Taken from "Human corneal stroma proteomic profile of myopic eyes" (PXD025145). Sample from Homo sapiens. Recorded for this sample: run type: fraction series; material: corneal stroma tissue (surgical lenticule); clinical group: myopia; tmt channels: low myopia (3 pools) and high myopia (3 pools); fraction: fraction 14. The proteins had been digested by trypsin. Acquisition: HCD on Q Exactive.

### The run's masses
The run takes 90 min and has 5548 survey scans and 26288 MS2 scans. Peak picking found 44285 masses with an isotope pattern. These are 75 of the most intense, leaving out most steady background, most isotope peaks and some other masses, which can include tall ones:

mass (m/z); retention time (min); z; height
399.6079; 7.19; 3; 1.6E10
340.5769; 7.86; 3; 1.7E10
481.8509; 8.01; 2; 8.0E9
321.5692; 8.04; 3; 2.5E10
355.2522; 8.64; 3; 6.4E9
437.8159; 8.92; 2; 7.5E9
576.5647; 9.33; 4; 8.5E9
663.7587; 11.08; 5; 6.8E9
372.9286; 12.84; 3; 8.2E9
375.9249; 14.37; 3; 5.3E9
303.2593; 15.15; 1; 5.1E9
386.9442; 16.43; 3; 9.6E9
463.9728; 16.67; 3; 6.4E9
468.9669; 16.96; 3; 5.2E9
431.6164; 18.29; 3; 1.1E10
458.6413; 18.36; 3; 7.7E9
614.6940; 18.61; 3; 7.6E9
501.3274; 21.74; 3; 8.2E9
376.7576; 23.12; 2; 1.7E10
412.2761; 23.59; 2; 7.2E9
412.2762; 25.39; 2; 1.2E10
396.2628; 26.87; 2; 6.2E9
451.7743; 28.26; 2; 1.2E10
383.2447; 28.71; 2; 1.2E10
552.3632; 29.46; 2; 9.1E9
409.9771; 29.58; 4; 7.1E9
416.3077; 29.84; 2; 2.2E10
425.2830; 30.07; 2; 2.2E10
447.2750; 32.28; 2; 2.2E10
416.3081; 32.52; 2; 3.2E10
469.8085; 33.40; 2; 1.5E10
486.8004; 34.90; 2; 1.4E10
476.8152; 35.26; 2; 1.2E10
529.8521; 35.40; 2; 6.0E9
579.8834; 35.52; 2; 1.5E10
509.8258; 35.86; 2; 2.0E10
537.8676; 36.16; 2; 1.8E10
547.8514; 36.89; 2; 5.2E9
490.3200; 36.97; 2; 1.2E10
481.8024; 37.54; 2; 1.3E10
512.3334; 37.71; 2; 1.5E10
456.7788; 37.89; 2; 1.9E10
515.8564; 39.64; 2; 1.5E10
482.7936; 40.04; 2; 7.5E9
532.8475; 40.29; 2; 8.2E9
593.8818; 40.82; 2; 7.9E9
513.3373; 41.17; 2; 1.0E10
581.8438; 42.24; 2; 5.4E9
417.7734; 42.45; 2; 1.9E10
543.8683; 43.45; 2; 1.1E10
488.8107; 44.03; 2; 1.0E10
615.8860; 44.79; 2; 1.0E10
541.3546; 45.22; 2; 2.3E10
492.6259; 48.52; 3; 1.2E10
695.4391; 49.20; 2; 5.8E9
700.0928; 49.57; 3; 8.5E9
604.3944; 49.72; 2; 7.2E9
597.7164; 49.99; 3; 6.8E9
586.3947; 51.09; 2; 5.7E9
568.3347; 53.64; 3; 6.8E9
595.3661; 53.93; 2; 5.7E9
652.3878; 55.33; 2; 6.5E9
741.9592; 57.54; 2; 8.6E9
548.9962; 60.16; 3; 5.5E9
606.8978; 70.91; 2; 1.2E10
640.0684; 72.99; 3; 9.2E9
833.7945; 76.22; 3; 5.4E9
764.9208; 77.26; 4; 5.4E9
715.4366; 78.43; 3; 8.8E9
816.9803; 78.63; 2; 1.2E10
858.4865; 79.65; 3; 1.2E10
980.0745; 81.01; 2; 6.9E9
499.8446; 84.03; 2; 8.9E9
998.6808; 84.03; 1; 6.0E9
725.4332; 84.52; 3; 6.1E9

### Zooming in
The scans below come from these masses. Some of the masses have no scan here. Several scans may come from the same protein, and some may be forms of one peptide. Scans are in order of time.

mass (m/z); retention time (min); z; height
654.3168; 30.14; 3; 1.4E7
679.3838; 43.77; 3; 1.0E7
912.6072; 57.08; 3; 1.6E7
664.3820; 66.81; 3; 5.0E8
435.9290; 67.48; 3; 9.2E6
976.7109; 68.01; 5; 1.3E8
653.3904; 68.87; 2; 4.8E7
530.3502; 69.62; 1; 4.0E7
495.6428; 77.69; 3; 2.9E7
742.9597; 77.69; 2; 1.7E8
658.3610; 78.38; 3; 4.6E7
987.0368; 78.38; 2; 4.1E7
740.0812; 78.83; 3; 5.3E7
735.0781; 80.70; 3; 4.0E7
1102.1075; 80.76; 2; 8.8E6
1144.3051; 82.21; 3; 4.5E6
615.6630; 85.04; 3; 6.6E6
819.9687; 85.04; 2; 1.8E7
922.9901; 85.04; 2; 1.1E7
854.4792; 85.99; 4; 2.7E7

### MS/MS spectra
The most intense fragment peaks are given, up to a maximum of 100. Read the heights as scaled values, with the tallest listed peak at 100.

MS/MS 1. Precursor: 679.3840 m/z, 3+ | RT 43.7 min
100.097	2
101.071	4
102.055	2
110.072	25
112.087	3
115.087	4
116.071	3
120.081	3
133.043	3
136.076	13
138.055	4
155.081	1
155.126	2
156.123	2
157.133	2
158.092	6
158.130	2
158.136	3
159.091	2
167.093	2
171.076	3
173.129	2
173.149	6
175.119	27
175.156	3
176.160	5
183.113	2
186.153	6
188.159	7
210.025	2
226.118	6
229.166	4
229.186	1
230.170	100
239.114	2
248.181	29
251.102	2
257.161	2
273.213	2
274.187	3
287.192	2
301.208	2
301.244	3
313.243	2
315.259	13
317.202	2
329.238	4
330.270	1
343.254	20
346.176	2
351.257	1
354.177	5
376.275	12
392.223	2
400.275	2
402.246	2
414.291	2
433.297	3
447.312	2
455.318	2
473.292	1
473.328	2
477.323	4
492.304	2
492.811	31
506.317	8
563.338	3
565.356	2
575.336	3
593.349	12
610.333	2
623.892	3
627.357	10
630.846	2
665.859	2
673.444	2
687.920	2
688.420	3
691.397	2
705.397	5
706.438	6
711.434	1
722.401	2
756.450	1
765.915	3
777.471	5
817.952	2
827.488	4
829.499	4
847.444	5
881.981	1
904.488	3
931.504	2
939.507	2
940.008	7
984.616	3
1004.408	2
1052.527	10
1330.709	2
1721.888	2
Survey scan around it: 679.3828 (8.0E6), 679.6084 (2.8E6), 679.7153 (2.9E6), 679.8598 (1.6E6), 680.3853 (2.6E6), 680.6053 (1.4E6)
Potential peptides:
- [TMT6plex]-LYSIAC[Carbamidomethyl]DK[TMT6plex]PQQVR | 0.99
Assignments:
* 175.119 = y1
* 274.187 = y2
* 402.246 = y3
* 627.357 = y5
* 984.616 = y6
* 492.811 = y6²⁺
* 1330.709 = y9
* 665.859 = y9²⁺
* 722.401 = y10²⁺
* 765.915 = y11²⁺
* 847.444 = y12²⁺
* 343.254 = b1
* 506.317 = b2
* 593.349 = b3
* 706.438 = b4
* 777.471 = b5
* 1052.527 = b7
* 705.397 = b8²⁺
* 817.952 = b10²⁺
* 881.981 = b11²⁺
* 158.092 = y1-NH3
* 257.161 = y2-NH3
* 610.333 = y5-NH3
* 575.336 = b3-H2O
* 688.420 = b4-H2O
* 315.259 = a1
* 565.356 = a3
* 354.177 = int(PQQ)
* 711.434 = int(K[TMT6plex]PQQ)
* 101.071 = immonium Q
* 112.087 = immonium R-NH3
* 133.043 = immonium C(cam)
* 136.076 = immonium Y
* 230.170 = tag ion

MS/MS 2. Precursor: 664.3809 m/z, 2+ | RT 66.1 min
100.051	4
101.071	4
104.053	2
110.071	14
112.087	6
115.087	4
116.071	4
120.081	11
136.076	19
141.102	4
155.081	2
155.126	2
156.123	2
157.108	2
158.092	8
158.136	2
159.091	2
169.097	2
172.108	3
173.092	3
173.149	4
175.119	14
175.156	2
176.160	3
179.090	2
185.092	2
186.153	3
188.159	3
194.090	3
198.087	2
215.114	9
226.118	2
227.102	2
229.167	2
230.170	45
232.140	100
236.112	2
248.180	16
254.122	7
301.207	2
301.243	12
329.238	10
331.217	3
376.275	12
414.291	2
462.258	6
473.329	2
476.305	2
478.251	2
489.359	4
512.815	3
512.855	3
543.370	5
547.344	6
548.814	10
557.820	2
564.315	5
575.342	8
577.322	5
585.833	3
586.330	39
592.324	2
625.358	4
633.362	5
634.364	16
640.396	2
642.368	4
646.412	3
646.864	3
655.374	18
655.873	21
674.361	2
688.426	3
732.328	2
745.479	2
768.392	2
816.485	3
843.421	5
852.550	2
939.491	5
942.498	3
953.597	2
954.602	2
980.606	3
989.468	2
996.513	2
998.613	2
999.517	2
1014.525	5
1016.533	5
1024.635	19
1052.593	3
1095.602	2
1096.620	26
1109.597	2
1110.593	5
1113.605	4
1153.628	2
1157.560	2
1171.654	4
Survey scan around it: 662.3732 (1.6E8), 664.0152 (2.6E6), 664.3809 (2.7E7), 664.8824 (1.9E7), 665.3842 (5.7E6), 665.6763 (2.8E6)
Potential peptides:
- [TMT6plex]-VFAVVITDGR and a sodium ion in place of a proton (+21.982 Da), position not fixed by the fragments | 0.90
Assignments:
* 175.119 = y1
* 232.140 = y2
* 999.517 = y9
* 329.238 = b1
* 476.305 = b2
* 547.344 = b3
* 646.412 = b4
* 745.479 = b5
* 1096.620 = b8
* 157.108 = y1-H2O
* 158.092 = y1-NH3
* 215.114 = y2-NH3
* 301.243 = a1
* 655.374 = p-H2O²⁺
* 655.873 = p-NH3²⁺
* 112.087 = immonium R-NH3
* 120.081 = immonium F
* 230.170 = tag ion

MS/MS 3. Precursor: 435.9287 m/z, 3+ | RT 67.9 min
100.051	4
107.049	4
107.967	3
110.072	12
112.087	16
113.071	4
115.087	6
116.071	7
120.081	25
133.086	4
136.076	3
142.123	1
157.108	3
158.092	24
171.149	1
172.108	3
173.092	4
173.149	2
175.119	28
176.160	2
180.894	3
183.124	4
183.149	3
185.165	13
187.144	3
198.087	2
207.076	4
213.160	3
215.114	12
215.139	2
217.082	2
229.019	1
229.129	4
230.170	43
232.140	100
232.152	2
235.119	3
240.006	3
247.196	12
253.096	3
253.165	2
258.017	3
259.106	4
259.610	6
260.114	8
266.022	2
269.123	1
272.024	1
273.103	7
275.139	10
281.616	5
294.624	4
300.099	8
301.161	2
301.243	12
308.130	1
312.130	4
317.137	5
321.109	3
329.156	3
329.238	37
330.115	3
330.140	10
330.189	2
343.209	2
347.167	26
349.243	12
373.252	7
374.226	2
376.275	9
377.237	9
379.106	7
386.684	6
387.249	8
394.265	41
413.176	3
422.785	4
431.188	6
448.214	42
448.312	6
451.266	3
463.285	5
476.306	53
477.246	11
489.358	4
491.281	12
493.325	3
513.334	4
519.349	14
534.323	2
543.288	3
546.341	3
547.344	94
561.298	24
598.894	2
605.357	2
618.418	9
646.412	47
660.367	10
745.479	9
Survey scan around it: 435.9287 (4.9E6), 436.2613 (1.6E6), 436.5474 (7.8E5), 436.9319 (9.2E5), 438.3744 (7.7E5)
Against scan 2, this peptide measures about 21.98 Da lighter. The peaks in common include that scan's b1, b2, b3, b4, b5, y1 and y2.
Potential peptides:
- [TMT6plex]-VFAVVITDGR | 0.99
Assignments:
* 175.119 = y1
* 232.140 = y2
* 347.167 = y3
* 448.214 = y4
* 561.298 = y5
* 660.367 = y6
* 329.238 = b1
* 476.306 = b2
* 547.344 = b3
* 646.412 = b4
* 745.479 = b5
* 157.108 = y1-H2O
* 158.092 = y1-NH3
* 215.114 = y2-NH3
* 329.156 = y3-H2O
* 330.140 = y3-NH3
* 431.188 = y4-NH3
* 543.288 = y5-H2O
* 301.243 = a1
* 448.312 = a2
* 519.349 = a3
* 618.418 = a4
* 185.165 = int(VI-CO)
* 187.144 = int(IT-CO)
* 213.160 = int(VI)
* 215.139 = int(IT)
* 217.082 = int(TD)
* 112.087 = immonium R-NH3
* 120.081 = immonium F
* 230.170 = tag ion

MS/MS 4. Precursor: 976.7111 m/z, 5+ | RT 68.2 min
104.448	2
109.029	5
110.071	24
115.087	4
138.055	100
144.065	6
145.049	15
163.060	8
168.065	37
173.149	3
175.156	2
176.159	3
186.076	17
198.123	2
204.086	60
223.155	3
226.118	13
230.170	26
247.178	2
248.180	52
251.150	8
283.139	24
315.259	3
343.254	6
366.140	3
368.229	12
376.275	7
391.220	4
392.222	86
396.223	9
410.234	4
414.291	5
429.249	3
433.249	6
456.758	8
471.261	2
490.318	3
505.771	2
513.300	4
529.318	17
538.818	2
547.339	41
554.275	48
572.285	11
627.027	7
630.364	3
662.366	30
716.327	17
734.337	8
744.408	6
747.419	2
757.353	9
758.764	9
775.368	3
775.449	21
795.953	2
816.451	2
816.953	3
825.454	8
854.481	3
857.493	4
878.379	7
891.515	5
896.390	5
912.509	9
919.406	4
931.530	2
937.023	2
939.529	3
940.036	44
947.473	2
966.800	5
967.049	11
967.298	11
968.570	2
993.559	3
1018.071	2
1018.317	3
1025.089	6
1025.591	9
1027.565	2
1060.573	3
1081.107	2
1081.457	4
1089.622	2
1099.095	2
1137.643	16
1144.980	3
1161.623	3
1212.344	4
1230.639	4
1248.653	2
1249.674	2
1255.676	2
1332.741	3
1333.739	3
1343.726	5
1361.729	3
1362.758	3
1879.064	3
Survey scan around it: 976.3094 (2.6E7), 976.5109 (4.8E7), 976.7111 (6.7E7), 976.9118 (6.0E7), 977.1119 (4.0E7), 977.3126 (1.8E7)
Potential peptides:
- [TMT6plex]-ATFMVGSYGPRPEEYEFLTPVEEAPK[TMT6plex]GM[Oxidation]LARGTYHNK[TMT6plex] at M+3 | 0.20
- [TMT6plex]-ATFM[Oxidation]VGSYGPRPEEYEFLTPVEEAPK[TMT6plex]GMLARGTYHNK[TMT6plex] at M+3 | 0.10
- [TMT6plex]-ATFMVGSYGPRPEEYEFLTP[Oxidation]VEEAPK[TMT6plex]GMLARGTYHNK[TMT6plex] at M+3 | 0.05
- [TMT6plex]-ATFMVGSYGPRPEEYEFLTPVEEAP[Oxidation]K[TMT6plex]GMLARGTYHNK[TMT6plex] at M+3 | 0.05
The fragments leave the site open.
Assignments under the best match:
* 376.275 = y1
* 490.318 = y2
* 1343.726 = y20²⁺
* 662.366 = b4-H2O
* 110.071 = immonium H
* 230.170 = tag ion

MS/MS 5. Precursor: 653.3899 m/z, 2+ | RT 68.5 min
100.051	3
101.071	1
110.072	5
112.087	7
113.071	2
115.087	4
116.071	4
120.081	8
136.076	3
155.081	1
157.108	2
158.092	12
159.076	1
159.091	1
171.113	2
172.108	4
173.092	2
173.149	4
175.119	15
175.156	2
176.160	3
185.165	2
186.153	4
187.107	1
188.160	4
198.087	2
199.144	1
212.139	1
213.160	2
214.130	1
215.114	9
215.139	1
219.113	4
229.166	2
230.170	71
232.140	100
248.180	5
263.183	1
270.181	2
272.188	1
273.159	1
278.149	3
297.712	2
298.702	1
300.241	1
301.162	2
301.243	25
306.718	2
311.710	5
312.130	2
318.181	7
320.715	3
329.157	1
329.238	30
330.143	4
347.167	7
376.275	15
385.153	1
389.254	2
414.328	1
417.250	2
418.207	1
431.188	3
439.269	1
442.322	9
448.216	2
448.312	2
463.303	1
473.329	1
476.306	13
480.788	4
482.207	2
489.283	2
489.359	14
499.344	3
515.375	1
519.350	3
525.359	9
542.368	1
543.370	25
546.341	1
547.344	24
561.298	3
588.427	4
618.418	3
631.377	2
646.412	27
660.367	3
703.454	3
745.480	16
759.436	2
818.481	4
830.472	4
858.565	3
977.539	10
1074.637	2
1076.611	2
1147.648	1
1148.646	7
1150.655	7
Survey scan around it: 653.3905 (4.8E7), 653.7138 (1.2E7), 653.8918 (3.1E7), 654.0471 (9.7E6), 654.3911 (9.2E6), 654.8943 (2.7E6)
The same neutral mass as scan 3, in a different charge state. Recurring here: that scan's b4, b5, y1, y2, y3, y4, y5 and y6.
Potential peptides:
- [TMT6plex]-VFAVVITDGR | 0.99
Assignments:
* 175.119 = y1
* 232.140 = y2
* 347.167 = y3
* 448.216 = y4
* 561.298 = y5
* 660.367 = y6
* 759.436 = y7
* 830.472 = y8
* 977.539 = y9
* 329.238 = b1
* 476.306 = b2
* 547.344 = b3
* 646.412 = b4
* 745.480 = b5
* 858.565 = b6
* 1074.637 = b8
* 157.108 = y1-H2O
* 158.092 = y1-NH3
* 214.130 = y2-H2O
* 215.114 = y2-NH3
* 329.157 = y3-H2O
* 330.143 = y3-NH3
* 431.188 = y4-NH3
* 301.243 = a1
* 448.312 = a2
* 519.350 = a3
* 618.418 = a4
* 171.113 = int(AV)
* 185.165 = int(VI-CO)
* 199.144 = int(VV)
* 213.160 = int(VI)
* 215.139 = int(IT)
* 219.113 = int(FA)
* 270.181 = int(AVV)
* 318.181 = int(FAV)
* 417.250 = int(FAVV)
* 112.087 = immonium R-NH3
* 120.081 = immonium F
* 230.170 = tag ion

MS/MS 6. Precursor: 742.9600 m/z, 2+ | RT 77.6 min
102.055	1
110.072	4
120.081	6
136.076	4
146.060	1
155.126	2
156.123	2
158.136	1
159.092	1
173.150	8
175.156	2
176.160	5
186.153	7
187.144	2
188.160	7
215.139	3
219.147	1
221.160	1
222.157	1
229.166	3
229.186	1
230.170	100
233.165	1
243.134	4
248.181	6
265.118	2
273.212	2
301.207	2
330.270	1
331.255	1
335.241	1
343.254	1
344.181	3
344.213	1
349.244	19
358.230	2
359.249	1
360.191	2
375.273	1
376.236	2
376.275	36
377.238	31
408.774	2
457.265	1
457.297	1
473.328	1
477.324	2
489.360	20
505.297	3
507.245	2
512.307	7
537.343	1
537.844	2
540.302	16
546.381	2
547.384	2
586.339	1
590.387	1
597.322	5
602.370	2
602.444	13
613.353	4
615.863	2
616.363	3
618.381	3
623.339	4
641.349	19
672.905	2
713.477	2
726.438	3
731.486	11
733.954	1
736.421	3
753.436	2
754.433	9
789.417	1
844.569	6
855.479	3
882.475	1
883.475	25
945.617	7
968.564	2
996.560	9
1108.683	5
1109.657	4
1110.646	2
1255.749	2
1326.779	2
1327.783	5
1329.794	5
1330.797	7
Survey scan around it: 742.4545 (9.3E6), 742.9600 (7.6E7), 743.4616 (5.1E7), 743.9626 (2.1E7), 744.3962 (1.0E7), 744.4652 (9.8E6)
Potential peptides:
- [TMT6plex]-FYTIEILK[TMT6plex] | 0.99
Assignments:
* 376.275 = y1
* 489.360 = y2
* 602.444 = y3
* 731.486 = y4
* 844.569 = y5
* 945.617 = y6
* 1108.683 = y7
* 377.238 = b1
* 540.302 = b2
* 641.349 = b3
* 754.433 = b4
* 883.475 = b5
* 996.560 = b6
* 359.249 = y1-NH3
* 713.477 = y4-H2O
* 623.339 = b3-H2O
* 736.421 = b4-H2O
* 349.244 = a1
* 512.307 = a2
* 613.353 = a3
* 726.438 = a4
* 855.479 = a5
* 968.564 = a6
* 733.954 = p-H2O²⁺
* 187.144 = int(TI-CO)
* 215.139 = int(TI)
* 243.134 = int(IE)
* 265.118 = int(YT)
* 344.181 = int(TIE)
* 457.265 = int(TIEI)
* 507.245 = int(YTIE)
* 102.055 = immonium E
* 120.081 = immonium F
* 136.076 = immonium Y
* 230.170 = tag ion

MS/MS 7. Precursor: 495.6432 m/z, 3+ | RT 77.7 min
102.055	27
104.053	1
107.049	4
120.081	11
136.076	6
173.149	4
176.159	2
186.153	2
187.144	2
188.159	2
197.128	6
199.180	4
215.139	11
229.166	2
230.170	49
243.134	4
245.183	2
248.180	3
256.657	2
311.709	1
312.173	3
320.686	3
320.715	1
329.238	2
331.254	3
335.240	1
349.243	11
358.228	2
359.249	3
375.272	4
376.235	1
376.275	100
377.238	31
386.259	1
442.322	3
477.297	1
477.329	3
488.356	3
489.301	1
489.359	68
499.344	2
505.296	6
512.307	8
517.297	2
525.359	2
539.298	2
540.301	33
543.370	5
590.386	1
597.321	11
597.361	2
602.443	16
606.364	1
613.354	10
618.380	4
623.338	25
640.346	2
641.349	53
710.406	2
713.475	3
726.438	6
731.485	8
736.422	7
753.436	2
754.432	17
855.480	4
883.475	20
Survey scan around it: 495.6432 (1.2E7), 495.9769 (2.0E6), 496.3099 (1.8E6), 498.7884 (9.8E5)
The same neutral mass as scan 6, in a different charge state and at about the same time. The peaks in common include scan 6's b2, b3, b4, b5, y1, y2, y3 and y4.
Potential peptides:
- [TMT6plex]-FYTIEILK[TMT6plex] | 0.99
Assignments:
* 376.275 = y1
* 489.359 = y2
* 245.183 = y2²⁺
* 602.443 = y3
* 731.485 = y4
* 377.238 = b1
* 540.301 = b2
* 641.349 = b3
* 754.432 = b4
* 883.475 = b5
* 359.249 = y1-NH3
* 713.475 = y4-H2O
* 623.338 = b3-H2O
* 736.422 = b4-H2O
* 349.243 = a1
* 512.307 = a2
* 613.354 = a3
* 726.438 = a4
* 855.480 = a5
* 187.144 = int(TI-CO)
* 197.128 = int(TI-H2O)
* 215.139 = int(TI)
* 243.134 = int(IE)
* 102.055 = immonium E
* 120.081 = immonium F
* 136.076 = immonium Y
* 230.170 = tag ion

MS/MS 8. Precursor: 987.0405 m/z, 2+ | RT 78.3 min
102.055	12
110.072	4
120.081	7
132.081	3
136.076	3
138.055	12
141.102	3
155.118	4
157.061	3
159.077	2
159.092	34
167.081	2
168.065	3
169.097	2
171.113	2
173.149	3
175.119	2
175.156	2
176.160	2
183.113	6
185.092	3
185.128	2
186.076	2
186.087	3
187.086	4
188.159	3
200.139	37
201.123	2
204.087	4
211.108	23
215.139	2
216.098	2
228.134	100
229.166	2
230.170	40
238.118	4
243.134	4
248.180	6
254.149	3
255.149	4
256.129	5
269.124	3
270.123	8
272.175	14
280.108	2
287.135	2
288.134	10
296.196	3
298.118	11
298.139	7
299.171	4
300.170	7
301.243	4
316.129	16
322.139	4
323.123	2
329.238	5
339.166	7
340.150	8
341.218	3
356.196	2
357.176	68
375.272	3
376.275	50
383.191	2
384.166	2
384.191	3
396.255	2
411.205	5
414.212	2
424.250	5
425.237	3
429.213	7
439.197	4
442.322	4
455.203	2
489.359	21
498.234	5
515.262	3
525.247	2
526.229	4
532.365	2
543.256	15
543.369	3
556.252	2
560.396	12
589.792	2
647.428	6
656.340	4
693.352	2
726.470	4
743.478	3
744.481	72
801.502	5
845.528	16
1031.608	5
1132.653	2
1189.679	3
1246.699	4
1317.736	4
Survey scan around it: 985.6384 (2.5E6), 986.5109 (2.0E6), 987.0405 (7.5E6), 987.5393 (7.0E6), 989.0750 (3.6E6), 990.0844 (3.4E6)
Potential peptides:
- NLEWIAGGTWTPSALK[TMT6plex] | 0.99
Assignments:
* 376.275 = y1
* 489.359 = y2
* 560.396 = y3
* 647.428 = y4
* 744.481 = y5
* 845.528 = y6
* 1031.608 = y7
* 1132.653 = y8
* 1189.679 = y9
* 1246.699 = y10
* 1317.736 = y11
* 228.134 = b2
* 357.176 = b3
* 543.256 = b4
* 656.340 = b5
* 543.369 = y3-NH3
* 726.470 = y5-H2O
* 211.108 = b2-NH3
* 339.166 = b3-H2O
* 340.150 = b3-NH3
* 525.247 = b4-H2O
* 526.229 = b4-NH3
* 200.139 = a2
* 515.262 = a4
* 159.077 = int(GT)
* 167.081 = int(PS-H2O)
* 185.092 = int(PS)
* 185.128 = int(IA)
* 186.087 = int(AGG)
* 215.139 = int(LE-CO)
* 216.098 = int(GGT)
* 238.118 = int(PSA-H2O)
* 243.134 = int(LE)
* 256.129 = int(PSA)
* 270.123 = int(TW-H2O)
* 272.175 = int(WI-CO)
* 287.135 = int(AGGT)
* 288.134 = int(TW)
* 298.118 = int(EW-H2O)
* 299.171 = int(IAGG)
* 300.170 = int(WI)
* 316.129 = int(EW)
* 411.205 = int(LEW-H2O)
* 429.213 = int(LEW)
* 102.055 = immonium E
* 159.092 = immonium W
* 230.170 = tag ion

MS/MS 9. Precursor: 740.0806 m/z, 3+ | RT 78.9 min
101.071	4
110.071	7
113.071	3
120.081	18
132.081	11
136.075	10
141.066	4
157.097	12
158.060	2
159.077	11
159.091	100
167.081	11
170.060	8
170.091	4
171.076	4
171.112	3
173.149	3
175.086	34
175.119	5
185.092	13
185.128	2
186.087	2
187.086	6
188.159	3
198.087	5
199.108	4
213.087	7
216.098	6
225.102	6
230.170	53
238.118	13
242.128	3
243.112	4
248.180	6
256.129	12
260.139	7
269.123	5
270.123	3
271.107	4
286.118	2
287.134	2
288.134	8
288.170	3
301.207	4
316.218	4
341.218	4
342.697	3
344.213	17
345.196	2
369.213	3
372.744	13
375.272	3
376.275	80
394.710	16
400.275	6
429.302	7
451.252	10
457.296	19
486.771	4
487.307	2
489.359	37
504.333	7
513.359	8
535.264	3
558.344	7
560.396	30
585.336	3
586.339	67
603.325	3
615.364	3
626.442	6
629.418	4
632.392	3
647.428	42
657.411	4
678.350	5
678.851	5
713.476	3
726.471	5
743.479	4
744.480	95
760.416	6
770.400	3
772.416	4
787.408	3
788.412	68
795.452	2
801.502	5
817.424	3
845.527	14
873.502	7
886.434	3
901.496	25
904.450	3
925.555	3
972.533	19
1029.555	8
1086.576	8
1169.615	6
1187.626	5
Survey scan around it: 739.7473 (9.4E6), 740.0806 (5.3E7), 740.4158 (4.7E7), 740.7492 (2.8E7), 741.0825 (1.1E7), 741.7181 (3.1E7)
Compared with scan 8, the neutral mass is about 245.15 Da heavier. The peaks in common include that scan's y1, y2, y3, y4, y5 and y6. Moved by the same mass: scan 8's b4 to 788.412, b5 to 901.496.
Potential peptides:
- [TMT6plex]-NLEW[Oxidation]IAGGTWTPSALK[TMT6plex] | 0.75
Assignments:
* 376.275 = y1
* 489.359 = y2
* 560.396 = y3
* 647.428 = y4
* 744.480 = y5
* 372.744 = y5²⁺
* 845.527 = y6
* 344.213 = b1
* 457.296 = b2
* 586.339 = b3
* 788.412 = b4
* 901.496 = b5
* 972.533 = b6
* 1029.555 = b7
* 1086.576 = b8
* 1187.626 = b9
* 629.418 = y4-H2O
* 726.471 = y5-H2O
* 770.400 = b4-H2O
* 1169.615 = b9-H2O
* 316.218 = a1
* 429.302 = a2
* 558.344 = a3
* 760.416 = a4
* 873.502 = a5
* 141.066 = int(GT-H2O)
* 157.097 = int(PS-CO)
* 159.077 = int(GT)
* 167.081 = int(PS-H2O)
* 171.112 = int(TP-CO)
* 185.092 = int(PS)
* 185.128 = int(IA)
* 186.087 = int(AGG)
* 198.087 = int(GGT-H2O)
* 199.108 = int(TP)
* 216.098 = int(GGT)
* 238.118 = int(PSA-H2O)
* 256.129 = int(PSA)
* 260.139 = int(TW-CO)
* 270.123 = int(TW-H2O)
* 287.134 = int(AGGT)
* 288.134 = int(TW)
* 369.213 = int(PSAL)
* 159.091 = immonium W
* 230.170 = tag ion

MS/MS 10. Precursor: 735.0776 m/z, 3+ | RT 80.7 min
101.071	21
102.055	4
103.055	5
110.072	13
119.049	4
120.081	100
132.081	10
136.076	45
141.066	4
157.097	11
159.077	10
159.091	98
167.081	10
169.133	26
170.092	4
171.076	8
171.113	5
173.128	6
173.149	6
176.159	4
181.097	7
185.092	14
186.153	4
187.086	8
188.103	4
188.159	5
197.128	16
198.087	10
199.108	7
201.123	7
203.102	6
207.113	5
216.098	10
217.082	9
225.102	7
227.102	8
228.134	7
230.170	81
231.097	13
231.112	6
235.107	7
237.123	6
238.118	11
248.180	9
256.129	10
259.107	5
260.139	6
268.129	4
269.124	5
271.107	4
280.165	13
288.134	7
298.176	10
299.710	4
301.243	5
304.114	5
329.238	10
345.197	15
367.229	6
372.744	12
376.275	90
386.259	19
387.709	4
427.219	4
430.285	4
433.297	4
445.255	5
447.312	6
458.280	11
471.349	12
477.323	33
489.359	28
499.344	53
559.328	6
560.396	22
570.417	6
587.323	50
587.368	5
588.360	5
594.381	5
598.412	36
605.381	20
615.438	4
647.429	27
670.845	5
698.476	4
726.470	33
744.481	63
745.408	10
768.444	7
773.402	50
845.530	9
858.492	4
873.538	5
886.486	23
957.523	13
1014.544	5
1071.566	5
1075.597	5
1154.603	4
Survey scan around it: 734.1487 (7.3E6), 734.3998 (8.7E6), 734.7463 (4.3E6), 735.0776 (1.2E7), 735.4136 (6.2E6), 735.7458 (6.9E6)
Against scan 8, the neutral mass is about 230.14 Da heavier. Recurring here: scan 8's y1, y2, y3, y4, y5 and y6. Shifted by that mass: that scan's b2 to 458.280, b3 to 587.323, b4 to 773.402, b5 to 886.486.
Potential peptides:
- [TMT6plex]-N[Deamidated]LEWIAGGTWTPSALK[TMT6plex] | 0.99
Assignments:
* 376.275 = y1
* 489.359 = y2
* 560.396 = y3
* 647.429 = y4
* 744.481 = y5
* 372.744 = y5²⁺
* 845.530 = y6
* 345.197 = b1
* 458.280 = b2
* 587.323 = b3
* 773.402 = b4
* 886.486 = b5
* 957.523 = b6
* 1014.544 = b7
* 1071.566 = b8
* 471.349 = y2-H2O
* 726.470 = y5-H2O
* 1154.603 = b9-H2O
* 430.285 = a2
* 559.328 = a3
* 745.408 = a4
* 858.492 = a5
* 198.087 = int(GGT-H2O)
* 216.098 = int(GGT)
* 238.118 = int(PSA-H2O)
* 256.129 = int(PSA)
* 102.055 = immonium E
* 159.091 = immonium W
* 230.170 = tag ion

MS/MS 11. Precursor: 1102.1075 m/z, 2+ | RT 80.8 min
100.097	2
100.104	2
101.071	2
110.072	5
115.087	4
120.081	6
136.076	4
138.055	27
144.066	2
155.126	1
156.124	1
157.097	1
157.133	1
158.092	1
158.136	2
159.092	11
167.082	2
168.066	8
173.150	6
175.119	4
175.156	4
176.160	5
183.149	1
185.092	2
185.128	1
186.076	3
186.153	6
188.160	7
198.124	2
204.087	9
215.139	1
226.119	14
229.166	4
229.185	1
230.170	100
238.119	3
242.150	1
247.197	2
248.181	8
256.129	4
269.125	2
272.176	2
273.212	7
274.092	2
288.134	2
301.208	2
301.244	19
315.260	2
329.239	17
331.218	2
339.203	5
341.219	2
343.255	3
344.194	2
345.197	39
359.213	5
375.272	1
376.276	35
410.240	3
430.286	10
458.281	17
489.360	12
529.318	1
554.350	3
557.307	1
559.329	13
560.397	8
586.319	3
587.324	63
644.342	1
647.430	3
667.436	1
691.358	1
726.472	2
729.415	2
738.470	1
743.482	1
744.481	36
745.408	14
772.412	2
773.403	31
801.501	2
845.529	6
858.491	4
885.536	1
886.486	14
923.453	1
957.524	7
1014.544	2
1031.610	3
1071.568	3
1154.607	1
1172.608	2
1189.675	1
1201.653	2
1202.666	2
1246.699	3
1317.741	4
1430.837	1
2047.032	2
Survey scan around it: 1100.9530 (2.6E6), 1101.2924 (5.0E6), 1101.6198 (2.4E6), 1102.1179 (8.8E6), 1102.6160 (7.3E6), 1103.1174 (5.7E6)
Same neutral mass as scan 10, at another charge and at about the same time. Recurring here: that scan's b7, b8, y1, y2, y3, y4, y5 and y6.
Potential peptides:
- [TMT6plex]-N[Deamidated]LEWIAGGTWTPSALK[TMT6plex] | 0.99
Assignments:
* 376.276 = y1
* 489.360 = y2
* 560.397 = y3
* 647.430 = y4
* 744.481 = y5
* 845.529 = y6
* 1031.610 = y7
* 1189.675 = y9
* 1246.699 = y10
* 1317.741 = y11
* 345.197 = b1
* 458.281 = b2
* 587.324 = b3
* 773.403 = b4
* 886.486 = b5
* 957.524 = b6
* 1014.544 = b7
* 1071.568 = b8
* 1172.608 = b9
* 726.472 = y5-H2O
* 1154.607 = b9-H2O
* 430.286 = a2
* 559.329 = a3
* 745.408 = a4
* 858.491 = a5
* 157.097 = int(PS-CO)
* 157.133 = int(IA-CO)
* 167.082 = int(PS-H2O)
* 185.092 = int(PS)
* 185.128 = int(IA)
* 238.119 = int(PSA-H2O)
* 242.150 = int(IAG)
* 256.129 = int(PSA)
* 288.134 = int(TW)
* 159.092 = immonium W
* 230.170 = tag ion

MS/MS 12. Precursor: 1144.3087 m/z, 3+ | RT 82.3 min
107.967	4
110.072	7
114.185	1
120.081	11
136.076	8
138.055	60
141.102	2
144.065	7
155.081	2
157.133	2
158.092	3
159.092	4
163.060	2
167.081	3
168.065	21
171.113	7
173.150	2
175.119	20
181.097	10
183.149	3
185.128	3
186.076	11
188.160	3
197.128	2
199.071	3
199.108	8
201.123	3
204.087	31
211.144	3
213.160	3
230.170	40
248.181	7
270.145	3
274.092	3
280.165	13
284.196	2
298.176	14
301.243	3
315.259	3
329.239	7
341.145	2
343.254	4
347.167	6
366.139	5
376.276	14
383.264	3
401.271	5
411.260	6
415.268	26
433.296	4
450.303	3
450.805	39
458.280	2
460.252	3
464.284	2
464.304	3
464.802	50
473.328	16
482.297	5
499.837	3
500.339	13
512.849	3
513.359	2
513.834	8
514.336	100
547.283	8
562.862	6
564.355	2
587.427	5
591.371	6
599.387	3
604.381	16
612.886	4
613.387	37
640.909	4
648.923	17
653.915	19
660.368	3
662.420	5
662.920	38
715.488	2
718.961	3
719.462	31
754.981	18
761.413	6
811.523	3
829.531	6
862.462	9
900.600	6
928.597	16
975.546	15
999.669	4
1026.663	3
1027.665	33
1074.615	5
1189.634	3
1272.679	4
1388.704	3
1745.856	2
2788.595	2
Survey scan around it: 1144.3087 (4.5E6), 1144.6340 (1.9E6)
Potential peptides:
- [TMT6plex]-K[TMT6plex]QNVVPTVLALGSDVDM[Oxidation]DVLTTLSLGDR | 0.90
Assignments:
* 175.119 = y1
* 347.167 = y3
* 460.252 = y4
* 547.283 = y5
* 660.368 = y6
* 761.413 = y7
* 862.462 = y8
* 975.546 = y9
* 1074.615 = y10
* 1189.634 = y11
* 587.427 = b1
* 715.488 = b2
* 829.531 = b3
* 415.268 = b3²⁺
* 928.597 = b4
* 464.802 = b4²⁺
* 1027.665 = b5
* 514.336 = b5²⁺
* 562.862 = b6²⁺
* 613.387 = b7²⁺
* 662.920 = b8²⁺
* 719.462 = b9²⁺
* 754.981 = b10²⁺
* 811.523 = b11²⁺
* 158.092 = y1-NH3
* 1272.679 = y12-CH4SO
* 1745.856 = y17-CH4SO
* 604.381 = b7-H2O²⁺
* 653.915 = b8-H2O²⁺
* 900.600 = a4
* 999.669 = a5
* 157.133 = int(LA-CO)
* 171.113 = int(LG)
* 181.097 = int(PT-H2O)
* 185.128 = int(LA)
* 197.128 = int(VP)
* 199.108 = int(PT)
* 201.123 = int(TV)
* 213.160 = int(VL)
* 280.165 = int(VPT-H2O)
* 284.196 = int(VLA)
* 298.176 = int(VPT)
* 411.260 = int(PTVL)
* 482.297 = int(PTVLA)
* 230.170 = tag ion

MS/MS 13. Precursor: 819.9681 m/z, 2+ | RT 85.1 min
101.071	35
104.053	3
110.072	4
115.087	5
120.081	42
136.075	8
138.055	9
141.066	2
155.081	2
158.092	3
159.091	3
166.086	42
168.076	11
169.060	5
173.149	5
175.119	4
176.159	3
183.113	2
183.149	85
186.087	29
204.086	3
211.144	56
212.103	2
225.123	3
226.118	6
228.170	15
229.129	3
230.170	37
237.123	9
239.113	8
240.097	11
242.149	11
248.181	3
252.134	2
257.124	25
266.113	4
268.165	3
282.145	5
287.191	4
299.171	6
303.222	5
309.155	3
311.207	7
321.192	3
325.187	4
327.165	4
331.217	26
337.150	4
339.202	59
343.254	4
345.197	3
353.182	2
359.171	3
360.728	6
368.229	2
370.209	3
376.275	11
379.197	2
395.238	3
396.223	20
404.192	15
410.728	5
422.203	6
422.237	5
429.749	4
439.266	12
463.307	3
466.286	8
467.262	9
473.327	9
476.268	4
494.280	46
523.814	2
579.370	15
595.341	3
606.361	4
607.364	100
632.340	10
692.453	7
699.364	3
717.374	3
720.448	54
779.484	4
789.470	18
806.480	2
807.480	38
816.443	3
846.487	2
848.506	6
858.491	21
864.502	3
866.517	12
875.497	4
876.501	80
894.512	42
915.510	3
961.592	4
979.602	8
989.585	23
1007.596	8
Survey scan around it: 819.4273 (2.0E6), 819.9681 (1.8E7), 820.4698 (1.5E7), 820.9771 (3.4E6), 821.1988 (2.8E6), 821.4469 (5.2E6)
Potential peptides:
- [TMT6plex]-TYLISSIPLQGAF | 0.99
Assignments:
* 166.086 = y1
* 237.123 = y2
* 422.203 = y4
* 632.340 = y6
* 331.217 = b1
* 494.280 = b2
* 607.364 = b3
* 720.448 = b4
* 807.480 = b5
* 894.512 = b6
* 1007.596 = b7
* 404.192 = y4-H2O
* 476.268 = b2-H2O
* 789.470 = b5-H2O
* 876.501 = b6-H2O
* 989.585 = b7-H2O
* 303.222 = a1
* 466.286 = a2
* 579.370 = a3
* 692.453 = a4
* 779.484 = a5
* 866.517 = a6
* 979.602 = a7
* 158.092 = int(QG-CO)
* 183.149 = int(IP-CO)
* 186.087 = int(QG)
* 211.144 = int(IP)
* 242.149 = int(LQ)
* 257.124 = int(QGA)
* 299.171 = int(LQG)
* 339.202 = int(PLQ)
* 370.209 = int(LQGA)
* 396.223 = int(PLQG)
* 467.262 = int(PLQGA)
* 101.071 = immonium Q
* 120.081 = immonium F
* 136.075 = immonium Y
* 230.170 = tag ion

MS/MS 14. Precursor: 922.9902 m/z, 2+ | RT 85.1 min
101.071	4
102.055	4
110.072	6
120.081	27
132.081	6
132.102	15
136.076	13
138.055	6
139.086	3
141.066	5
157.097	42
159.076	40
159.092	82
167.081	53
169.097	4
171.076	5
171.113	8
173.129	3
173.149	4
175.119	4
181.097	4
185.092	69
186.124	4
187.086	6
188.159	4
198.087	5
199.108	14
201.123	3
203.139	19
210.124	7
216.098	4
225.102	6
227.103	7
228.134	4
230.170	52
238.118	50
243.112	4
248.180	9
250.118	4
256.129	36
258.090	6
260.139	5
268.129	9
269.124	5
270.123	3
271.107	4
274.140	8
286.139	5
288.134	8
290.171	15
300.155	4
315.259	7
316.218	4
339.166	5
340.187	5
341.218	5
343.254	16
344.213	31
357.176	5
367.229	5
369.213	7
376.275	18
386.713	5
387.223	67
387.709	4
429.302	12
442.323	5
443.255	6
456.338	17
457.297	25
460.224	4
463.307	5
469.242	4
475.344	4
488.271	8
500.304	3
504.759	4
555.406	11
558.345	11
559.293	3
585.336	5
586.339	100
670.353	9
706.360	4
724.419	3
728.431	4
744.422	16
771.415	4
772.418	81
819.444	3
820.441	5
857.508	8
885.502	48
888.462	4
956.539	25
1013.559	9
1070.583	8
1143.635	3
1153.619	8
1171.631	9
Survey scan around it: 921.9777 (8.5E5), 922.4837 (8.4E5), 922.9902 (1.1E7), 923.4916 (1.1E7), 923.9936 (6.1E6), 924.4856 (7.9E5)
Potential peptides:
- [TMT6plex]-NLEWIAGGTWTPSAL | 0.99
Assignments:
* 132.102 = y1
* 203.139 = y2
* 290.171 = y3
* 387.223 = y4
* 488.271 = y5
* 344.213 = b1
* 457.297 = b2
* 586.339 = b3
* 772.418 = b4
* 885.502 = b5
* 956.539 = b6
* 1013.559 = b7
* 1070.583 = b8
* 1171.631 = b9
* 369.213 = y4-H2O
* 1153.619 = b9-H2O
* 316.218 = a1
* 429.302 = a2
* 558.345 = a3
* 744.422 = a4
* 857.508 = a5
* 1143.635 = a9
* 141.066 = int(GT-H2O)
* 157.097 = int(PS-CO)
* 159.076 = int(GT)
* 167.081 = int(PS-H2O)
* 171.113 = int(TP-CO)
* 181.097 = int(TP-H2O)
* 185.092 = int(PS)
* 198.087 = int(GGT-H2O)
* 199.108 = int(TP)
* 216.098 = int(GGT)
* 238.118 = int(PSA-H2O)
* 256.129 = int(PSA)
* 260.139 = int(TW-CO)
* 268.129 = int(TPS-H2O)
* 270.123 = int(TW-H2O)
* 286.139 = int(TPS)
* 288.134 = int(TW)
* 357.176 = int(TPSA)
* 102.055 = immonium E
* 159.092 = immonium W
* 230.170 = tag ion

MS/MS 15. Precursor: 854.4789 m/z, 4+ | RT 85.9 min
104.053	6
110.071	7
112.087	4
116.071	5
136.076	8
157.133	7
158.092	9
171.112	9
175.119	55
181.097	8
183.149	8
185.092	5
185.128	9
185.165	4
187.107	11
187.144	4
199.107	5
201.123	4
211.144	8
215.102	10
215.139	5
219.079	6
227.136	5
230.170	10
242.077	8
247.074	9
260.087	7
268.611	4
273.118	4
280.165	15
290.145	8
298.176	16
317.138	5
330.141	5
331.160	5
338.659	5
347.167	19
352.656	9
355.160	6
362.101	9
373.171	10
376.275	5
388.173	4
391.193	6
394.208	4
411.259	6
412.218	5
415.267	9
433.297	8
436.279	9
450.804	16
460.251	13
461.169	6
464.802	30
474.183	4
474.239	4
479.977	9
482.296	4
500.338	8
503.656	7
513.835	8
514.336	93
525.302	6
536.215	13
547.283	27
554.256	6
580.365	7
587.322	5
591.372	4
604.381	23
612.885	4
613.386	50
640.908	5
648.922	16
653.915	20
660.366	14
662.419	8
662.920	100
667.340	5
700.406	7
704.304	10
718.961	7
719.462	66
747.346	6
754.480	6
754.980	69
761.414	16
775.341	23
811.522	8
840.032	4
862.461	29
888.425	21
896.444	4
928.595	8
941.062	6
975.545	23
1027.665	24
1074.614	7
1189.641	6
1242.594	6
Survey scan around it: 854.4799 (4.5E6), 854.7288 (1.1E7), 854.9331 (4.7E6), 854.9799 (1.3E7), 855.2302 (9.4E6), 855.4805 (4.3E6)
Against scan 12, the neutral mass is about 16.02 Da lighter. The peaks in common include that scan's y4, y5, y6, y7, y8, y9, y10 and y11.
Potential peptides:
- [TMT6plex]-K[TMT6plex]QNVVPTVLALGSDVDMDVLTTLSLGDR | 0.99
Assignments:
* 175.119 = y1
* 290.145 = y2
* 347.167 = y3
* 460.251 = y4
* 547.283 = y5
* 660.366 = y6
* 761.414 = y7
* 862.461 = y8
* 975.545 = y9
* 1074.614 = y10
* 1189.641 = y11
* 415.267 = b3²⁺
* 928.595 = b4
* 464.802 = b4²⁺
* 1027.665 = b5
* 514.336 = b5²⁺
* 613.386 = b7²⁺
* 662.920 = b8²⁺
* 719.462 = b9²⁺
* 754.980 = b10²⁺
* 811.522 = b11²⁺
* 840.032 = b12²⁺
* 941.062 = b14²⁺
* 158.092 = y1-NH3
* 273.118 = y2-NH3
* 330.141 = y3-NH3
* 888.425 = y17-H2O²⁺
* 604.381 = b7-H2O²⁺
* 653.915 = b8-H2O²⁺
* 157.133 = int(LA-CO)
* 171.112 = int(LG)
* 181.097 = int(PT-H2O)
* 185.128 = int(LA)
* 187.107 = int(DV-CO)
* 187.144 = int(LT-CO)
* 199.107 = int(PT)
* 201.123 = int(TV)
* 215.102 = int(DV)
* 215.139 = int(LT)
* 219.079 = int(DM-CO)
* 242.077 = int(GSD-H2O)
* 247.074 = int(DM)
* 260.087 = int(GSD)
* 280.165 = int(VPT-H2O)
* 298.176 = int(VPT)
* 362.101 = int(DMD)
* 373.171 = int(LGSD)
* 411.259 = int(PTVL)
* 461.169 = int(DVDM)
* 482.296 = int(PTVLA)
* 104.053 = immonium M
* 112.087 = immonium R-NH3
* 230.170 = tag ion

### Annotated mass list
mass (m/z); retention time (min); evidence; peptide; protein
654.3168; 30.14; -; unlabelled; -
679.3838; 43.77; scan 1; [TMT6plex]-LYSIAC[Carbamidomethyl]DK[TMT6plex]PQQVR; COL6A2
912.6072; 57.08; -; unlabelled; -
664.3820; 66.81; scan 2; [TMT6plex]-VFAVVITDGR and a sodium ion in place of a proton (+21.982 Da), position not fixed by the fragments; COL6A2
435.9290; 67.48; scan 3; [TMT6plex]-VFAVVITDGR; COL6A2
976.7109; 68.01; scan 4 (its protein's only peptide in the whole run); [TMT6plex]-ATFMVGSYGPRPEEYEFLTPVEEAPK[TMT6plex]GM[Oxidation]LARGTYHNK[TMT6plex] at M+3 (only a guess); ARHGDIB, if the peptide is right (rests on one peptide)
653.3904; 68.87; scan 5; [TMT6plex]-VFAVVITDGR; COL6A2
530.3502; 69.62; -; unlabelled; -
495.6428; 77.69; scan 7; [TMT6plex]-FYTIEILK[TMT6plex]; PIP
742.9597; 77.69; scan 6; [TMT6plex]-FYTIEILK[TMT6plex]; PIP
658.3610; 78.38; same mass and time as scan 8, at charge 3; NLEWIAGGTWTPSALK[TMT6plex]; COL6A2
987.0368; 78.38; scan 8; NLEWIAGGTWTPSALK[TMT6plex]; COL6A2
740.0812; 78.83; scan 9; [TMT6plex]-NLEW[Oxidation]IAGGTWTPSALK[TMT6plex] (uncertain); COL6A2, if the peptide is right
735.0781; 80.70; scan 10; [TMT6plex]-N[Deamidated]LEWIAGGTWTPSALK[TMT6plex]; COL6A2
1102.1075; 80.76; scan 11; [TMT6plex]-N[Deamidated]LEWIAGGTWTPSALK[TMT6plex]; COL6A2
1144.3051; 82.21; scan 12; [TMT6plex]-K[TMT6plex]QNVVPTVLALGSDVDM[Oxidation]DVLTTLSLGDR; COL6A2
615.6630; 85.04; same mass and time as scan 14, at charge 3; [TMT6plex]-NLEWIAGGTWTPSAL; COL6A2
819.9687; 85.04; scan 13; [TMT6plex]-TYLISSIPLQGAF; PIP
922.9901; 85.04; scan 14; [TMT6plex]-NLEWIAGGTWTPSAL; COL6A2
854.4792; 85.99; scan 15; [TMT6plex]-K[TMT6plex]QNVVPTVLALGSDVDMDVLTTLSLGDR; COL6A2

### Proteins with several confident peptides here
- Scans 1, 2, 3, 5, 8, 10, 11, 12, 14 and 15: 5 peptides of Collagen alpha-2(VI) chain (COL6A2, P12110). These scans cover residues 693-708, 725-734, 772-784 and 966-993 of its 1019 residues. Scan 9 may belong here too.
- Scans 6, 7 and 13: 2 peptides of Prolactin-inducible protein (PIP, P12273). These scans cover residues 70-82 and 137-144 of its 146 residues.